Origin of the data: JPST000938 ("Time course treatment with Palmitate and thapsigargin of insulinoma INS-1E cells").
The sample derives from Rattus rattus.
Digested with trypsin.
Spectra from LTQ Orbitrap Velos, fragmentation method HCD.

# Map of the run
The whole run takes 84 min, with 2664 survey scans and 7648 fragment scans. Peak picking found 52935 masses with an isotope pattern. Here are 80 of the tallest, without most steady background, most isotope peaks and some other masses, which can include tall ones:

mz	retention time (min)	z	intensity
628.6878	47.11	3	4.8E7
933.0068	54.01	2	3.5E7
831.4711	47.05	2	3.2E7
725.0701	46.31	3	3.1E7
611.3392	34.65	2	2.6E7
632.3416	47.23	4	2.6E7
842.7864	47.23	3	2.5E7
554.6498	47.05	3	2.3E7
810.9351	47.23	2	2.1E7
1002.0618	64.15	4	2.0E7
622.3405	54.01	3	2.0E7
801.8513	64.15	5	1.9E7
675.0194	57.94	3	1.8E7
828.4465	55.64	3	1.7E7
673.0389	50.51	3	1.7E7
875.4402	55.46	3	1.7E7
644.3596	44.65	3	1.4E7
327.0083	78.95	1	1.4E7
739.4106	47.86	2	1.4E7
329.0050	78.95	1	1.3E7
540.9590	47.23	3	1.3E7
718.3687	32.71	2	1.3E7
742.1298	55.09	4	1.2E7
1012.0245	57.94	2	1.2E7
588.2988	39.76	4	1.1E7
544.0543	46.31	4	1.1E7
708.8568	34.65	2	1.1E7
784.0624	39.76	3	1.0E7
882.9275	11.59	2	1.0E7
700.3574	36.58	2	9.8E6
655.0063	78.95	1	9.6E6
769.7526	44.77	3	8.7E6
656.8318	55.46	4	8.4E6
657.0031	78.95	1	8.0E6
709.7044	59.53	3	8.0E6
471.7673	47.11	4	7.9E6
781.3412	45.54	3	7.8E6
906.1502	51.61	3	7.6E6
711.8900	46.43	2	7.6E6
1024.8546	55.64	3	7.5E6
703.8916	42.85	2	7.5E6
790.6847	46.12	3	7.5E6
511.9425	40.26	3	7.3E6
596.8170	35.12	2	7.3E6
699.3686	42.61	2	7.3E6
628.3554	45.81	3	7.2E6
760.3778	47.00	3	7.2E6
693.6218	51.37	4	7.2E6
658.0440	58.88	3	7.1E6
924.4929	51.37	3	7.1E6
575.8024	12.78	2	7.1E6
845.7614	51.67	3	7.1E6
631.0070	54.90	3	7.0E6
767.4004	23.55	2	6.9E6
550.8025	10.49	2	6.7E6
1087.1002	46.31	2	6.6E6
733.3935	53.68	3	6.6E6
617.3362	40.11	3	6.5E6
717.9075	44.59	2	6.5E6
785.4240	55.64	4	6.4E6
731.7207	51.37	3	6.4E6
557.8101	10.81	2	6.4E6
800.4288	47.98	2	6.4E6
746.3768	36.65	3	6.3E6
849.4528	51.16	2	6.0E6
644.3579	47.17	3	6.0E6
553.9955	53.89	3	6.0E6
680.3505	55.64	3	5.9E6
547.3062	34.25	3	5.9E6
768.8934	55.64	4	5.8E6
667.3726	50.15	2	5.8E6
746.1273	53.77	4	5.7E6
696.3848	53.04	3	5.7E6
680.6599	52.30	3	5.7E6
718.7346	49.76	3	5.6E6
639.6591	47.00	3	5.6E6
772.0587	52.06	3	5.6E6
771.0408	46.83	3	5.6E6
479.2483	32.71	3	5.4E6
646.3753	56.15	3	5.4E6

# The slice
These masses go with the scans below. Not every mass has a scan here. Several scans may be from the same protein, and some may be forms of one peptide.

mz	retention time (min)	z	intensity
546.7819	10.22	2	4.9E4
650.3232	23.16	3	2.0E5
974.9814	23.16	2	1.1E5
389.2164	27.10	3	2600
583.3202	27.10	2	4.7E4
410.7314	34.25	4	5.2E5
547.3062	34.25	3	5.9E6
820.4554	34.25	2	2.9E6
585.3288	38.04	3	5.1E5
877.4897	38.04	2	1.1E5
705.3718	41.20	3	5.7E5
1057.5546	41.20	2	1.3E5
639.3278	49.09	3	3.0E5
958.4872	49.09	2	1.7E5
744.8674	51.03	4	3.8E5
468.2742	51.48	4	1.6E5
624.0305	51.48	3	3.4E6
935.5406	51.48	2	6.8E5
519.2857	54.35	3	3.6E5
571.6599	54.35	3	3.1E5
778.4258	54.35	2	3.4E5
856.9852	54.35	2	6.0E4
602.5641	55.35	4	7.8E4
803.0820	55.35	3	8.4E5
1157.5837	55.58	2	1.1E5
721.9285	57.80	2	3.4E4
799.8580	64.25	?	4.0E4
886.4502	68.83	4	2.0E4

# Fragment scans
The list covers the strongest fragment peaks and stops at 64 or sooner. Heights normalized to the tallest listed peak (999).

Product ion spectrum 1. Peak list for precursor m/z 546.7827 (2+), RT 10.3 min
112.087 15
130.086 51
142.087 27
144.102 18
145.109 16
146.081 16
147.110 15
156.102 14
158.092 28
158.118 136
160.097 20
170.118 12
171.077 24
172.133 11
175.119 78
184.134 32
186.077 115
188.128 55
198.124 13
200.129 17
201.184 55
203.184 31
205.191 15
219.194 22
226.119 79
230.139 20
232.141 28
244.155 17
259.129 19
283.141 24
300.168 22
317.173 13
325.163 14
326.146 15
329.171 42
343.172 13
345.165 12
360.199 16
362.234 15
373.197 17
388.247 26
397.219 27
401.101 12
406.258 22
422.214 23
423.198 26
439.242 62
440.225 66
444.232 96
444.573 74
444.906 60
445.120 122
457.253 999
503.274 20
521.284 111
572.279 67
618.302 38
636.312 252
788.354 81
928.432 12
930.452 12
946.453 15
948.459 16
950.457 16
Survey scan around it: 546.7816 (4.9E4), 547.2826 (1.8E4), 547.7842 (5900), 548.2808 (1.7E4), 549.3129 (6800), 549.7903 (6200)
Fragment assignments: immonium R-NH3 112.087, y1-NH3 158.092, y1 175.119, internal PQ-CO 198.124, internal PQ 226.119, y2 232.141, internal PQG 283.141, y3-NH3 343.172, y3 360.199, b1 406.258, y4-H2O 439.242, y4-NH3 440.225, y4 457.253, b2-H2O 503.274, b2 521.284, y5 572.279, b3-H2O 618.302, b3 636.312
Potential peptides:
  (itraq8)-TDDPQGR - 0.99
Protein: Damage-specific DNA binding protein 1 (Ddb1, A0ABK0LHY0, Rattus norvegicus)

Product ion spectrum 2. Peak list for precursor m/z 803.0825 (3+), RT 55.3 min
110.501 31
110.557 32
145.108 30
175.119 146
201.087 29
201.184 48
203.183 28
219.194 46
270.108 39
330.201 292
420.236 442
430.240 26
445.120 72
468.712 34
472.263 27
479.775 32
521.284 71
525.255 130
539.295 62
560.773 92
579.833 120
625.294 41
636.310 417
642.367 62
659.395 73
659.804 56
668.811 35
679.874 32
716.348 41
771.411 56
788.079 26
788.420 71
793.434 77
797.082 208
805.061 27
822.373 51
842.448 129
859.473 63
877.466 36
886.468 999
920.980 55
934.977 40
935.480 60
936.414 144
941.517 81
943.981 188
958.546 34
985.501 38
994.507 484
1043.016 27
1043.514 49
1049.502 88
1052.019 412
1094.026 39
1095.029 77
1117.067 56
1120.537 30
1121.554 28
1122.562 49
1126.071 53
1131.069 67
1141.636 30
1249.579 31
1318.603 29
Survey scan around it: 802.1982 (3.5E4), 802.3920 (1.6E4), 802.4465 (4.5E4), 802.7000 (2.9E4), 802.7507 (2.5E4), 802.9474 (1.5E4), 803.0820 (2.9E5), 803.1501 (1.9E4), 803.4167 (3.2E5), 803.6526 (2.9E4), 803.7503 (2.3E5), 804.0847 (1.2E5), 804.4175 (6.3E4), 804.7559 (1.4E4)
Fragment assignments: y1 175.119, internal AE 201.087, y6++ 330.201, b1 420.236, y8++ 430.240, y4-NH3 472.263, y9++ 479.775, b2 521.284, y11++ 579.833, b3 636.310, y6-NH3 642.367, y6 659.395, y13++ 679.874, y7-NH3 771.411, y15++ 793.434, p-H2O+++ 797.082, b5 822.373, y8-NH3 842.448, y8 859.473, y17-H2O++ 877.466, y17++ 886.468, y18-H2O++ 934.977, y18-NH3++ 935.480, b6 936.414, y9-NH3 941.517, y18++ 943.981, y9 958.546, y19-H2O++ 985.501, y19++ 994.507, b7 1049.502, b19++ 1117.067, b8 1120.537, b8 isotope 1121.554, y11-NH3 1141.636, b9 1249.579, b10-H2O 1318.603
Potential peptides:
  (itraq8)-DTN(deam)GENIAESLVAEGLASRR - 0.99
Protein: Staphylococcal nuclease domain-containing protein 1 (Snd1, Q66X93, Rattus norvegicus)

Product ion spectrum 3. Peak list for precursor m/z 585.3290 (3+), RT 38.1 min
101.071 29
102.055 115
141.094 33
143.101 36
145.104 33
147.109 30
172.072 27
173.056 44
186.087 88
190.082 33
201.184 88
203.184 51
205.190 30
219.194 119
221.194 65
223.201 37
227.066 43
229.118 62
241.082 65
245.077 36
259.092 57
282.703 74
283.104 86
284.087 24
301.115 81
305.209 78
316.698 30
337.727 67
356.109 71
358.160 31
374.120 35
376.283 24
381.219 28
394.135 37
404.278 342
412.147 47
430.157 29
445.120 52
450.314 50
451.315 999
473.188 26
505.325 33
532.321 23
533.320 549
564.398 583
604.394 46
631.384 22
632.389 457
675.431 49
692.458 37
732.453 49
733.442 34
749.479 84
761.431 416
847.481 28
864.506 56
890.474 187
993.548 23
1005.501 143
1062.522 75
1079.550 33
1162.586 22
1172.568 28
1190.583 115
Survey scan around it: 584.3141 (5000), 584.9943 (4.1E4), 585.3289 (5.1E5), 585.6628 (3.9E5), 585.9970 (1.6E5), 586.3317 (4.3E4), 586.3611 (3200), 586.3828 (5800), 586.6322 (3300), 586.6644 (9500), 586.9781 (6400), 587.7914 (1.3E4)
Fragment assignments: immonium Q 101.071, immonium E 102.055, internal DG 173.056, internal GQ 186.087, internal ED-H2O 227.066, internal EV 229.118, internal EE-H2O 241.082, internal ED 245.077, internal EE 259.092, y2++ 282.703, internal DGQ 301.115, cleaved tag 305.209, internal EED-H2O 356.109, internal EVE 358.160, internal EED 374.120, a1 376.283, b1 404.278, internal EDGQ 430.157, y1 451.315, internal VEED 473.188, a2 505.325, b2 533.320, y2 564.398, a3 604.394, b3 632.389, y3-NH3 675.431, y3 692.458, y4-NH3 732.453, a4 733.442, y4 749.479, b4 761.431, y5-NH3 847.481, y5 864.506, b5 890.474, y6 993.548, b6 1005.501, b7 1062.522, a8 1162.586, b8-H2O 1172.568, b8 1190.583
Potential peptides:
  (itraq8)-VEVEEDGQLK(itraq8) - 0.99
Protein: DnaJ homolog subfamily B member 6 (Dnajb6, Q6AYU3, Rattus norvegicus)

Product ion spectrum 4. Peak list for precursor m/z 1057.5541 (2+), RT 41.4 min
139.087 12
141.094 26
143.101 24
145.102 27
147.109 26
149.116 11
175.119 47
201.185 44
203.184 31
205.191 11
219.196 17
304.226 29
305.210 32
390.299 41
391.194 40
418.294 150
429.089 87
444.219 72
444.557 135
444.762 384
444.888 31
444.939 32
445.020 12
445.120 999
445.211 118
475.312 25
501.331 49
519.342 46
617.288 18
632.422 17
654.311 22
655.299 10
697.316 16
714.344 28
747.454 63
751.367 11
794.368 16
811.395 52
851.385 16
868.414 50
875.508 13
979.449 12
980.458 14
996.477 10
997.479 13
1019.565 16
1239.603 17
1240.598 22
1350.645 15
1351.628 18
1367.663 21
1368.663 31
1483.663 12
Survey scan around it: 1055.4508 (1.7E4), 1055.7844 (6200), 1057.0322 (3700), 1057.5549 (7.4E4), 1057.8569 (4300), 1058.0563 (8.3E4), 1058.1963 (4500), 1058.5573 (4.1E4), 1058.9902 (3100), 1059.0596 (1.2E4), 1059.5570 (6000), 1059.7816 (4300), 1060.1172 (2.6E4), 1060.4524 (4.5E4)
Fragment assignments: y1 175.119, cleaved tag 305.210, a1 390.299, y3 391.194, b1 418.294, b2-H2O 501.331, b2 519.342, y5 617.288, b3 632.422, y6-NH3 697.316, y6 714.344, b4 747.454, y7-NH3 794.368, y7 811.395, y8-NH3 851.385, y8 868.414, b5 875.508, y9-NH3 979.449, y9-NH3 isotope 980.458, y9 996.477, y9 isotope 997.479, b7 1019.565, y12 1239.603, y12 isotope 1240.598, y13-NH3 1350.645, y13-NH3 isotope 1351.628, y13 1367.663, y13 isotope 1368.663
Potential peptides:
  (itraq8)-LTLDQGSVQGPPPESER - 0.99
Protein: Gamma-tubulin complex component (Tubgcp2, A6HXD6, Rattus norvegicus)

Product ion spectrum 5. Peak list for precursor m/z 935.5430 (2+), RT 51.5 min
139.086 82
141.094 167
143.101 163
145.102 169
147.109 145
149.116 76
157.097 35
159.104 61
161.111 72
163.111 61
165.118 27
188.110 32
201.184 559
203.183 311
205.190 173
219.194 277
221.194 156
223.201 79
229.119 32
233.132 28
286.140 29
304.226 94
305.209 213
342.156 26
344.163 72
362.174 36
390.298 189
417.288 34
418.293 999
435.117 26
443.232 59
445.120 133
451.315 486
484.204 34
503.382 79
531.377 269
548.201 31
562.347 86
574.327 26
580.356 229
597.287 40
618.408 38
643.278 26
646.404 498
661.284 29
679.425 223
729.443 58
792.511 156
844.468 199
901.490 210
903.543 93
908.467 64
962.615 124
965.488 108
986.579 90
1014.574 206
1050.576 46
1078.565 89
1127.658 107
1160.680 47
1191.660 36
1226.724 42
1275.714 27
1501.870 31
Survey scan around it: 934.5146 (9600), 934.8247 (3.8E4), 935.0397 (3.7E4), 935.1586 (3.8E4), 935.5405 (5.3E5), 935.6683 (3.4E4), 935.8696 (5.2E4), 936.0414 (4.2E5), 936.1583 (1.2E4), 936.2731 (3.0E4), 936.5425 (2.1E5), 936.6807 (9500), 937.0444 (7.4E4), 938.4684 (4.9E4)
Fragment assignments: internal LD 229.119, internal DGI 286.140, cleaved tag 305.209, a1 390.298, b1 418.293, internal DM(ox)DG 435.117, y1 451.315, a2 503.382, b2 531.377, y2-H2O 562.347, y2 580.356, a3 618.408, b3 646.404, y3 679.425, b4-CH4SO 729.443, y4 792.511, b5-CH4SO 844.468, b6-CH4SO 901.490, p-CH4SO++ 903.543, b5 908.467, y6 962.615, b6 965.488, b7-CH4SO 1014.574, a7 1050.576, b7 1078.565, b8-CH4SO 1127.658, y8-CH4SO 1160.680, b8 1191.660, b9-CH4SO 1226.724, y9-CH4SO 1275.714
Potential peptides:
  (itraq8)-LLDM(ox)DGIIVEK(itraq8) - 0.99
Protein: Eukaryotic translation initiation factor 3 subunit A (Eif3a, Q1JU68, Rattus norvegicus)

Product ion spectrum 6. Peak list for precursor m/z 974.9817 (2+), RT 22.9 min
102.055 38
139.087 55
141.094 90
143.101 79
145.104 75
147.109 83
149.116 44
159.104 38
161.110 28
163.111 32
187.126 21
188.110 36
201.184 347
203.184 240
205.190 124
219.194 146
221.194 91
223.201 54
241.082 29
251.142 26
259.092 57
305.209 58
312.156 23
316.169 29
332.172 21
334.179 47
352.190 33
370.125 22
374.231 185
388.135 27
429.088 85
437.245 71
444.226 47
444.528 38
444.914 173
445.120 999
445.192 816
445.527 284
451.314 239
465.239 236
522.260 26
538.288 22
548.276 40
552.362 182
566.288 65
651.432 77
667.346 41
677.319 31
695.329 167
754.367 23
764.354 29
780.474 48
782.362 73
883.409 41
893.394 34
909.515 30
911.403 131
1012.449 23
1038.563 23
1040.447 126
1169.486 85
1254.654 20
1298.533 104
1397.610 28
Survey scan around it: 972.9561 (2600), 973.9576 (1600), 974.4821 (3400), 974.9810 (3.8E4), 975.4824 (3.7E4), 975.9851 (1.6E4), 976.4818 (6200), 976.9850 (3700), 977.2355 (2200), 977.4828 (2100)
Fragment assignments: immonium E 102.055, cleaved tag 305.209, internal EEE-H2O 370.125, internal EEE 388.135, a1 437.245, y1 451.314, b1 465.239, a2 538.288, b2-H2O 548.276, y2 552.362, b2 566.288, y3 651.432, b3-H2O 677.319, b3 695.329, a4 754.367, b4-H2O 764.354, y4 780.474, b4 782.362, a5 883.409, b5-H2O 893.394, y5 909.515, b5 911.403, a6 1012.449, y6 1038.563, b6 1040.447, b7 1169.486, b8 1298.533, b9 1397.610
Potential peptides:
  (itraq8)-C(cam)TESEEEEVTK(itraq8) - 0.99
Protein: Ubiquitin carboxyl-terminal hydrolase (Usp14, Q5U2N2, Rattus norvegicus)

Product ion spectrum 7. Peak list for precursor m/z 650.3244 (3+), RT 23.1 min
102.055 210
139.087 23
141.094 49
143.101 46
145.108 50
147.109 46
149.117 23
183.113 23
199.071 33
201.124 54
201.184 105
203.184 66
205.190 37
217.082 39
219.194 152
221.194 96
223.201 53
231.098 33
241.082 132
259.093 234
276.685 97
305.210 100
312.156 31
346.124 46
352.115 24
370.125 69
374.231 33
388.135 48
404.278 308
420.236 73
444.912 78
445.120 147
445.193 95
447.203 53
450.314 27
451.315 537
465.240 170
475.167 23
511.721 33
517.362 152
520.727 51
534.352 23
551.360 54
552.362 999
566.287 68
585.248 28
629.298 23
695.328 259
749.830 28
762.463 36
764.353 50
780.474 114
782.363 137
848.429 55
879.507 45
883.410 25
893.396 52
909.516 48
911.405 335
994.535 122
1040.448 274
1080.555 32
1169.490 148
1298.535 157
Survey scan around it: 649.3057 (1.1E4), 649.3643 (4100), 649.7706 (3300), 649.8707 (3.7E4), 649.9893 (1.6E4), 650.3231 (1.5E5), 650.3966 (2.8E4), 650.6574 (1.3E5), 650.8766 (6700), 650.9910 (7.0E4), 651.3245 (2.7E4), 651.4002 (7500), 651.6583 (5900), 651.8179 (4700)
The same neutral mass as scan 6, in a different charge state and at about the same time. Recurring here: that scan's b5, b6, b7, b8, y1, y2, y4 and y5.
Fragment assignments: immonium E 102.055, internal VT-H2O 183.113, internal ES-H2O 199.071, internal VT 201.124, internal ES 217.082, internal TE 231.098, internal EE-H2O 241.082, internal EE 259.093, y2++ 276.685, cleaved tag 305.210, internal ESE 346.124, internal EEE-H2O 370.125, internal EEE 388.135, y1 451.315, b1 465.240, internal ESEE 475.167, y2-H2O 534.352, y2 552.362, b2 566.287, b3 695.328, y4-H2O 762.463, b4-H2O 764.353, y4 780.474, b4 782.363, a5 883.410, b5-H2O 893.396, y5 909.516, b5 911.405, b6 1040.448, b7 1169.490, b8 1298.535
Potential peptides:
  (itraq8)-C(cam)TESEEEEVTK(itraq8) - 0.99
Protein: Ubiquitin carboxyl-terminal hydrolase (Usp14, Q5U2N2, Rattus norvegicus)

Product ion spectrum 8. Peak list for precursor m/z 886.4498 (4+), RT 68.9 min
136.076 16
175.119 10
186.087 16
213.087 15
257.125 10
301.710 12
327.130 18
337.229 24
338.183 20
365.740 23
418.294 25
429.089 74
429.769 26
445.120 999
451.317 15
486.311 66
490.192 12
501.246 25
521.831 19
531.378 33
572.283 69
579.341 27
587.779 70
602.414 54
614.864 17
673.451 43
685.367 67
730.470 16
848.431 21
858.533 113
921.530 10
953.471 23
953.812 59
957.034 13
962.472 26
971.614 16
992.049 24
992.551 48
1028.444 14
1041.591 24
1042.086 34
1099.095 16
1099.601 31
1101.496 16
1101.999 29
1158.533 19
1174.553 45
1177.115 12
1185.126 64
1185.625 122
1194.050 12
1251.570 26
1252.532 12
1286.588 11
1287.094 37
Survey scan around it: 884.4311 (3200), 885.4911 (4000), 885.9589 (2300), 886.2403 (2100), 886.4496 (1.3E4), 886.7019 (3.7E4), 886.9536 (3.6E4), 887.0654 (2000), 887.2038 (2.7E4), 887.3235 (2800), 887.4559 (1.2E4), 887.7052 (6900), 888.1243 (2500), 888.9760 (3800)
Fragment assignments: immonium Y 136.076, y1 175.119, internal AGQ 257.125, internal PDN 327.130, y2 338.183, b1 418.294, internal PDNY 490.192, y3 501.246, b2 531.378, y4 572.283, y9++ 587.779, b3 602.414, b4 673.451, y5 685.367, b5 730.470, y6 848.431, b6 858.533, y7 962.472, b7 971.614, b17++ 992.049, b17++ isotope 992.551, b18++ 1041.591, b18++ isotope 1042.086, b19++ 1099.095, b19++ isotope 1099.601, y19++ 1101.496, y19++ isotope 1101.999, y9 1174.553, b21++ 1185.126, b21++ isotope 1185.625, y23++ 1286.588
Potential peptides:
  (itraq8)-LLAAGQLADALSQFHAAVDGDPDNYIAYYR - 0.99
Protein: DnaJ homolog subfamily C member 3 (Dnajc3, Q9R0T3, Rattus norvegicus)

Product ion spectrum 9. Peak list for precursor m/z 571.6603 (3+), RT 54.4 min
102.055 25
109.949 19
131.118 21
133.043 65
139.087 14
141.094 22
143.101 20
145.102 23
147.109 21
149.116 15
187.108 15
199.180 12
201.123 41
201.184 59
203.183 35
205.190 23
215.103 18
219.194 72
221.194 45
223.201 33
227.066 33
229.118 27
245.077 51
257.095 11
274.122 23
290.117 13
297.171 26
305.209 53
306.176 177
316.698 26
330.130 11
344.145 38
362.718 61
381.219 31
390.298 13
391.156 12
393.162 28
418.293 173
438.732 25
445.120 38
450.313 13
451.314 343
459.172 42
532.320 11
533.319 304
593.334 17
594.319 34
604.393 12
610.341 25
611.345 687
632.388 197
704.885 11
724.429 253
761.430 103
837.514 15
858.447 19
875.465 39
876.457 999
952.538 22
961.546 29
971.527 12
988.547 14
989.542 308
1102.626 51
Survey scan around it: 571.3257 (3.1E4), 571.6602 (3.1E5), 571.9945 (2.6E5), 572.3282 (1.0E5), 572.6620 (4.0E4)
Fragment assignments: immonium E 102.055, immonium C(cam) 133.043, internal DV-CO 187.108, internal VE-CO 201.123, internal DV 215.103, internal ED-H2O 227.066, internal VE 229.118, internal ED 245.077, internal LC(cam) 274.122, cleaved tag 305.209, y2++ 306.176, internal DVE 344.145, y3++ 362.718, a1 390.298, b1 418.293, y1 451.314, internal DVED 459.172, b2 533.319, y2-H2O 593.334, y2-NH3 594.319, a3 604.393, y2 611.345, b3 632.388, y3 724.429, b4 761.430, y4 837.514, b5-H2O 858.447, b5 876.457, y5 952.538, a6 961.546, b6-H2O 971.527, b6 989.542, b7 1102.626
Potential peptides:
  (itraq8)-IDVEDILC(cam)K(itraq8) - 0.99
Protein: TBC1 domain family, member 15 (Tbc1d15, F7EZ89, Rattus norvegicus)

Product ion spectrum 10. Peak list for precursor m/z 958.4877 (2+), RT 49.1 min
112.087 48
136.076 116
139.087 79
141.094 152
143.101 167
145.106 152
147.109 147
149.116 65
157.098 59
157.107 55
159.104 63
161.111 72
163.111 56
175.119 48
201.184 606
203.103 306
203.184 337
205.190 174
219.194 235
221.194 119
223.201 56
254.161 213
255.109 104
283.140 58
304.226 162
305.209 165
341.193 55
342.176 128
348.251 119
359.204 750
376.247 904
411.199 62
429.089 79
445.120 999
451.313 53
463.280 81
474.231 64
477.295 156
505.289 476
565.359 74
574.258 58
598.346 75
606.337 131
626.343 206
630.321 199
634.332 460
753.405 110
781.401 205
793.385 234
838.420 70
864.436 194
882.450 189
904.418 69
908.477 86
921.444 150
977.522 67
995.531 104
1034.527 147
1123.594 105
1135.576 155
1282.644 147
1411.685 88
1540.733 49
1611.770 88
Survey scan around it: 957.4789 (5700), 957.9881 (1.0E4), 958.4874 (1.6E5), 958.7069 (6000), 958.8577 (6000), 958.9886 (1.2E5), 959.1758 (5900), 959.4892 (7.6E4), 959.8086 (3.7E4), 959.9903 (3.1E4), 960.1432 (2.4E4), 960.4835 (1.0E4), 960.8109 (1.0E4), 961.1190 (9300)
Fragment assignments: immonium R-NH3 112.087, immonium Y 136.076, internal GV 157.098, y2 203.103, internal RP 254.161, cleaved tag 305.209, y3-H2O 341.193, y3-NH3 342.176, a1 348.251, y3 359.204, b1 376.247, y4 474.231, a2 477.295, b2 505.289, a3 606.337, y6 630.321, b3 634.332, a4 753.405, b4 781.401, y7 793.385, b5-H2O 864.436, b5 882.450, y8-NH3 904.418, y8 921.444, b6-H2O 977.522, b6 995.531, y9 1034.527, b7 1123.594, y10 1135.576, y11 1282.644, y12 1411.685, y13 1540.733
Potential peptides:
  (itraq8)-AEEFTLQYGVDRPS - 0.99
Protein: Ubiquitin/ISG15-conjugating enzyme E2 L6 (Ube2l6, Q4V8J2, Rattus norvegicus)

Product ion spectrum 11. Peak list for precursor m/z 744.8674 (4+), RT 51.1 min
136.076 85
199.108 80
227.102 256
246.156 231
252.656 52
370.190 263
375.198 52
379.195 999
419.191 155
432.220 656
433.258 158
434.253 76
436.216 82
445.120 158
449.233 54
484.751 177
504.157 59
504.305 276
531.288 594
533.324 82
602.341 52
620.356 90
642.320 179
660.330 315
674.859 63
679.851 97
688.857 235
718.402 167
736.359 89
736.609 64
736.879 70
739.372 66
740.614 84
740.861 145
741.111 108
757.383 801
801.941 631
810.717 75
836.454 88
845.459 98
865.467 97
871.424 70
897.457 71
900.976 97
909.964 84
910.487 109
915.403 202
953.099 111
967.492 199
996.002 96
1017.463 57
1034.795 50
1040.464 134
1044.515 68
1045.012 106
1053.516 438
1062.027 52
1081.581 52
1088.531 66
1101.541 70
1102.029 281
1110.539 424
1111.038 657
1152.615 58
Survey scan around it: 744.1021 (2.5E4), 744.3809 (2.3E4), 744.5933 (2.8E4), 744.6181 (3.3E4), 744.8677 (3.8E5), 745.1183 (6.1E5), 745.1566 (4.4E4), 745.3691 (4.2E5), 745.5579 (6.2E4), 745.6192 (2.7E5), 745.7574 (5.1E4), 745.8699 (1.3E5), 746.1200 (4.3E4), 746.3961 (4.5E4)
Fragment assignments: immonium Y 136.076, internal PE-CO 199.108, internal PE 227.102, y2 246.156, y7-H2O++ 370.190, y3 375.198, y7++ 379.195, y4 432.220, b1 434.253, y8++ 436.216, y5 531.288, b2 533.324, b3-H2O 602.341, b3 620.356, y6-H2O 642.320, y6 660.330, b10-H2O++ 679.851, b10++ 688.857, y7-H2O 739.372, p-NH3++++ 740.614, p-NH3++++ isotope 740.861, p-NH3++++ 2nd isotope 741.111, y7 757.383, b12++ 801.941, b13-H2O++ 836.454, b13++ 845.459, y8 871.424, b5 897.457, b14-H2O++ 900.976, b15++ 967.492, b16++ 996.002, b17-H2O++ 1044.515, b17-NH3++ 1045.012, b17++ 1053.516, b7 1081.581, b18-H2O++ 1101.541, b18-NH3++ 1102.029, b18++ 1110.539, b18++ isotope 1111.038, b8 1152.615
Potential peptides:
  (itraq8)-EVSYNALASHIISEDGDNPEVGEAR - 0.99
Protein: PAX-interacting protein 1 (Paxip1, A0ABK0M0L4, Rattus norvegicus)

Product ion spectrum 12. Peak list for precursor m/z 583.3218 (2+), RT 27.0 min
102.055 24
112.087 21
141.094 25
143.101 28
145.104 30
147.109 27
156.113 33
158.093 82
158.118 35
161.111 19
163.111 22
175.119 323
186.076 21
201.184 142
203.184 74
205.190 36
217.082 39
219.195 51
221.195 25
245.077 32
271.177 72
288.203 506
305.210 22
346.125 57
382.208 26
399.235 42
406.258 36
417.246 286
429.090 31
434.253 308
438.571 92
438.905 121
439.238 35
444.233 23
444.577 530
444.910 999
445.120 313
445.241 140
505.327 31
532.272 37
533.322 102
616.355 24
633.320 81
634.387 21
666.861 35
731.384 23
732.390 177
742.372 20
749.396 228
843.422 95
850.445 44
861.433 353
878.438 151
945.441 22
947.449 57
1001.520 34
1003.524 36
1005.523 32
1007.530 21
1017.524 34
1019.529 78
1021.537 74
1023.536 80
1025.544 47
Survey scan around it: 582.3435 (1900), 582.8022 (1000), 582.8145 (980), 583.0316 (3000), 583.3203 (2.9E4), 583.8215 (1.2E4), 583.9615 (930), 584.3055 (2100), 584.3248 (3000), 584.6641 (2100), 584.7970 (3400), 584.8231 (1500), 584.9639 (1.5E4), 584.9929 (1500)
Fragment assignments: immonium E 102.055, immonium R-NH3 112.087, y1-NH3 158.093, y1 175.119, y2-NH3 271.177, y2 288.203, cleaved tag 305.210, internal TDE 346.125, y3-H2O 399.235, a1 406.258, y3 417.246, b1 434.253, a2 505.327, y4 532.272, b2 533.322, b3-H2O 616.355, y5 633.320, b4-H2O 731.384, y6 732.390, b4 749.396, a5 850.445, b5 878.438
Potential peptides:
  (itraq8)-EVTDEIR - 0.99
Protein: Rotatin (Rttn, A0A096MJA7, Rattus norvegicus)

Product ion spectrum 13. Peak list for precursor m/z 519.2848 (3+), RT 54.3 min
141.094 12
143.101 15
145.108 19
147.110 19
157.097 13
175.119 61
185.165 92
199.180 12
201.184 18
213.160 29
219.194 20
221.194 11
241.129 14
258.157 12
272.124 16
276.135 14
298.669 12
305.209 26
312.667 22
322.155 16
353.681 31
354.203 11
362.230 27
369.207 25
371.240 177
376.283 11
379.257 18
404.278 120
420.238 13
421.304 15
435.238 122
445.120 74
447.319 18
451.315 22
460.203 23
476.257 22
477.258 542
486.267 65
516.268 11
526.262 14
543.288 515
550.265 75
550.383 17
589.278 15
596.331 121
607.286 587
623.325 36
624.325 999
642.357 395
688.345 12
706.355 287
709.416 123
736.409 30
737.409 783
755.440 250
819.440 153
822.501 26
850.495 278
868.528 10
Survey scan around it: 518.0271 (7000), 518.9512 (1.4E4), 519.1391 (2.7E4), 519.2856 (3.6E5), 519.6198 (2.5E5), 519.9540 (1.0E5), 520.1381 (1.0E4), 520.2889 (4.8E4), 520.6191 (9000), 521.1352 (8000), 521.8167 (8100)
Fragment assignments: internal VG 157.097, y1 175.119, internal LV-CO 185.165, internal LV 213.160, y2-CH4SO 258.157, internal VGD 272.124, cleaved tag 305.209, y2 322.155, y6++ 353.681, b1 362.230, y3-CH4SO 371.240, y3 435.238, b2 477.258, y4-CH4SO 486.267, y5-CH4SO 543.288, y4 550.265, y5-H2O 589.278, a3 596.331, y5 607.286, b3 624.325, y6-CH4SO 642.357, y6-H2O 688.345, y6 706.355, a4 709.416, b4 737.409, y7-CH4SO 755.440, y7 819.440, a5 822.501, b5 850.495, y8-CH4SO 868.528
Potential peptides:
  (itraq8)-GDFILVGDLM(ox)R - 0.99
Protein: Damage-specific DNA binding protein 1 (Ddb1, A0ABK0LHY0, Rattus norvegicus)

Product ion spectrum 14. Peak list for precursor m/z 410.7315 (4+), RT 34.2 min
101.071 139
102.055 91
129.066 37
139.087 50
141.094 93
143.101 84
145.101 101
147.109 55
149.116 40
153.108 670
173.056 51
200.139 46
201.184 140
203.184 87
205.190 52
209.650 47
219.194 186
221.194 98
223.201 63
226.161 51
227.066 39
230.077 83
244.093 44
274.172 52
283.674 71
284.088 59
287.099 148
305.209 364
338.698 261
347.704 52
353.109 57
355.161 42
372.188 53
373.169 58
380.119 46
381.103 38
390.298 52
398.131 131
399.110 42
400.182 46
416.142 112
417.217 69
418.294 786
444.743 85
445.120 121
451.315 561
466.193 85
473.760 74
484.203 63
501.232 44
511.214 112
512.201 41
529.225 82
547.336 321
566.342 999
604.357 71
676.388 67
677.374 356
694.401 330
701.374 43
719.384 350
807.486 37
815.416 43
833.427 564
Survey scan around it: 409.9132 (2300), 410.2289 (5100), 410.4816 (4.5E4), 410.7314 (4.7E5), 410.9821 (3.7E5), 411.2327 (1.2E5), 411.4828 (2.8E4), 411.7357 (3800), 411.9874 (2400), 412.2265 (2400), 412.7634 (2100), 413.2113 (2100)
Fragment assignments: immonium Q 101.071, immonium E 102.055, internal GD 173.056, y1++ 226.161, internal DN 230.077, internal QD 244.093, y2++ 283.674, internal GDN 287.099, cleaved tag 305.209, y3-H2O++ 338.698, y3++ 347.704, a1 390.298, internal GDNI 400.182, internal EGDN 416.142, b1 418.294, y1 451.315, b2 547.336, y2 566.342, b3 604.357, y3-H2O 676.388, y3-NH3 677.374, y3 694.401, b4-H2O 701.374, b4 719.384, y4 807.486, b5-H2O 815.416, b5 833.427
Potential peptides:
  (itraq8)-LEGDNIQDK(itraq8) - 0.99
Protein: Staphylococcal nuclease domain-containing protein 1 (Snd1, Q66X93, Rattus norvegicus)

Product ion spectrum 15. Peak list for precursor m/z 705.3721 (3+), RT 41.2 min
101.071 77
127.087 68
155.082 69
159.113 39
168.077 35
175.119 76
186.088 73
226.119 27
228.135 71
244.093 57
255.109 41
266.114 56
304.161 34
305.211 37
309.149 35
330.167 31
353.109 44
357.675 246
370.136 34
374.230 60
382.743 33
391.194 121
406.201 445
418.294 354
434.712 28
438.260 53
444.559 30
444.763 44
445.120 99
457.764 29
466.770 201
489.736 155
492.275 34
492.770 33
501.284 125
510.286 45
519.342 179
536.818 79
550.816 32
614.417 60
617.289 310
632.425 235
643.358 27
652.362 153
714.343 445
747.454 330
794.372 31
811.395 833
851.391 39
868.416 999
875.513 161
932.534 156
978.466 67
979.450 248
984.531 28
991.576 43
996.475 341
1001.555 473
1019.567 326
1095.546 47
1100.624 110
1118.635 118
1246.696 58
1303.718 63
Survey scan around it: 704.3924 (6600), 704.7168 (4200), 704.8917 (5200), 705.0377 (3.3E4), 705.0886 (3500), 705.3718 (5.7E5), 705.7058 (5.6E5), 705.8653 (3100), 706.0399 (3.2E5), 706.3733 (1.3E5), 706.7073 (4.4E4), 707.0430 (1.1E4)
Same neutral mass as scan 4, in a different charge state and at about the same time. Shared peaks include that scan's b7, y1, y3, y5, y6, y7, y8 and y9.
Fragment assignments: immonium Q 101.071, internal GP-CO 127.087, internal GP 155.082, y1 175.119, internal QG 186.088, internal VQ 228.135, internal DQ 244.093, y2 304.161, cleaved tag 305.211, y5++ 309.149, internal TLD 330.167, y6++ 357.675, y3 391.194, y7++ 406.201, b1 418.294, y8++ 434.712, y9-H2O++ 489.736, b2 519.342, b3-H2O 614.417, y5 617.289, b3 632.425, y6 714.343, b4 747.454, y7-NH3 794.372, y7 811.395, y8-NH3 851.391, y8 868.416, b5 875.513, b6 932.534, y9-H2O 978.466, y9-NH3 979.450, a7 991.576, y9 996.475, b7-H2O 1001.555, b7 1019.567, y10 1095.546, b8-H2O 1100.624, b8 1118.635, b9 1246.696, b10 1303.718
Potential peptides:
  (itraq8)-LTLDQGSVQGPPPESER - 0.99
Protein: Gamma-tubulin complex component (Tubgcp2, A6HXD6, Rattus norvegicus)

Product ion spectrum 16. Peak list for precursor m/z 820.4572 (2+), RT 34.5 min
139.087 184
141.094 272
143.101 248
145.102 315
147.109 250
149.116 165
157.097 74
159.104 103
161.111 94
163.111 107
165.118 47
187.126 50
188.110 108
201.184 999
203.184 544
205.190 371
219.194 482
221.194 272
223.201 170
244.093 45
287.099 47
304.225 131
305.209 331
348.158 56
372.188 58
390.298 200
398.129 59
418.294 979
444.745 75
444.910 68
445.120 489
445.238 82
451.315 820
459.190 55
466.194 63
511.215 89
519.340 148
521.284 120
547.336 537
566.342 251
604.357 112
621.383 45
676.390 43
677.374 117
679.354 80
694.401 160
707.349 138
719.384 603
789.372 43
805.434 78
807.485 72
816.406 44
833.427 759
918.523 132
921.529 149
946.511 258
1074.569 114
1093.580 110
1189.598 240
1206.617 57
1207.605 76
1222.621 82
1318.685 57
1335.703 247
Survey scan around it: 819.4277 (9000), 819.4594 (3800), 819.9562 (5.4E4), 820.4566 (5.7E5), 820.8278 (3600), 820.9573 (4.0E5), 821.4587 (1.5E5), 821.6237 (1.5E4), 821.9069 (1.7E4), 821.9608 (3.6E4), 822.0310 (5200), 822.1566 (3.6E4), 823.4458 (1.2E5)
The same neutral mass as scan 14, in a different charge state and at about the same time. Recurring here: that scan's b2, b3, b4, b5, y1, y2, y3 and y4.
Fragment assignments: internal QD 244.093, internal GDN 287.099, cleaved tag 305.209, a1 390.298, b1 418.294, y1 451.315, a2 519.340, b2 547.336, y2 566.342, b3 604.357, y3-H2O 676.390, y3-NH3 677.374, y3 694.401, b4 719.384, a5 805.434, y4 807.485, b5-NH3 816.406, b5 833.427, a6 918.523, y5 921.529, b6 946.511, b7 1074.569, y7 1093.580, b8 1189.598, y8 1222.621
Potential peptides:
  (itraq8)-LEGDNIQDK(itraq8) - 0.99
Protein: Staphylococcal nuclease domain-containing protein 1 (Snd1, Q66X93, Rattus norvegicus)

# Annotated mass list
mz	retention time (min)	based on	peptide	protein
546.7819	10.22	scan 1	(itraq8)-TDDPQGR	Ddb1
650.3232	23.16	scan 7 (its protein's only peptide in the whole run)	(itraq8)-C(cam)TESEEEEVTK(itraq8)	Usp14 (rests on one peptide)
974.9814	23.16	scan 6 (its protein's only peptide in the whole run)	(itraq8)-C(cam)TESEEEEVTK(itraq8)	Usp14 (rests on one peptide)
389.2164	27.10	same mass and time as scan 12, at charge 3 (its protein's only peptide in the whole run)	(itraq8)-EVTDEIR	Rttn (rests on one peptide)
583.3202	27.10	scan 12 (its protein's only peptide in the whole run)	(itraq8)-EVTDEIR	Rttn (rests on one peptide)
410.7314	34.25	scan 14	(itraq8)-LEGDNIQDK(itraq8)	Snd1
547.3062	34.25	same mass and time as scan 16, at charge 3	(itraq8)-LEGDNIQDK(itraq8)	Snd1
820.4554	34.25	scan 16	(itraq8)-LEGDNIQDK(itraq8)	Snd1
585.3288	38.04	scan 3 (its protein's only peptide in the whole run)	(itraq8)-VEVEEDGQLK(itraq8)	Dnajb6 (rests on one peptide)
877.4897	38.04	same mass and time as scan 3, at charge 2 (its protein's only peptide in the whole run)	(itraq8)-VEVEEDGQLK(itraq8)	Dnajb6 (rests on one peptide)
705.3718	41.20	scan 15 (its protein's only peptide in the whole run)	(itraq8)-LTLDQGSVQGPPPESER	Tubgcp2 (rests on one peptide)
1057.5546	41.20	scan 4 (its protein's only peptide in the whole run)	(itraq8)-LTLDQGSVQGPPPESER	Tubgcp2 (rests on one peptide)
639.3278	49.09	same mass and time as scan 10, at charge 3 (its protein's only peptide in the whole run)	(itraq8)-AEEFTLQYGVDRPS	Ube2l6 (rests on one peptide)
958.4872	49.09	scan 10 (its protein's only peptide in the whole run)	(itraq8)-AEEFTLQYGVDRPS	Ube2l6 (rests on one peptide)
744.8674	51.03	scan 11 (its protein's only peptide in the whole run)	(itraq8)-EVSYNALASHIISEDGDNPEVGEAR	Paxip1 (rests on one peptide)
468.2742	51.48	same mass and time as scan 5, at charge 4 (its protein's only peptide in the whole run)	(itraq8)-LLDM(ox)DGIIVEK(itraq8)	Eif3a (rests on one peptide)
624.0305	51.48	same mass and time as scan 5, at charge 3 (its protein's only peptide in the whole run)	(itraq8)-LLDM(ox)DGIIVEK(itraq8)	Eif3a (rests on one peptide)
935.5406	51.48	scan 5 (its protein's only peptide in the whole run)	(itraq8)-LLDM(ox)DGIIVEK(itraq8)	Eif3a (rests on one peptide)
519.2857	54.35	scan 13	(itraq8)-GDFILVGDLM(ox)R	Ddb1
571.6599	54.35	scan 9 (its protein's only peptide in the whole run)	(itraq8)-IDVEDILC(cam)K(itraq8)	Tbc1d15 (rests on one peptide)
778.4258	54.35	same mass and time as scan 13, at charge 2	(itraq8)-GDFILVGDLM(ox)R	Ddb1
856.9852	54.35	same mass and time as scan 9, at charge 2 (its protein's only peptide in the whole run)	(itraq8)-IDVEDILC(cam)K(itraq8)	Tbc1d15 (rests on one peptide)
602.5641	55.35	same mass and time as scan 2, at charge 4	(itraq8)-DTN(deam)GENIAESLVAEGLASRR	Snd1
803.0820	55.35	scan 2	(itraq8)-DTN(deam)GENIAESLVAEGLASRR	Snd1
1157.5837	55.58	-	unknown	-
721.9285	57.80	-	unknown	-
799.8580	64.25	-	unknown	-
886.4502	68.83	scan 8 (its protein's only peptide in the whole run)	(itraq8)-LLAAGQLADALSQFHAAVDGDPDNYIAYYR	Dnajc3 (rests on one peptide)

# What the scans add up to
- Scans 1 and 13: 2 peptides of Damage-specific DNA binding protein 1 (Ddb1, A0ABK0LHY0, Rattus norvegicus). These scans cover residues 194-200 and 930-940 of its 1152 residues.
- Scans 2, 14 and 16: 2 peptides of Staphylococcal nuclease domain-containing protein 1 (Snd1, Q66X93, Rattus norvegicus). These scans cover residues 116-135 and 377-385 of its 909 residues.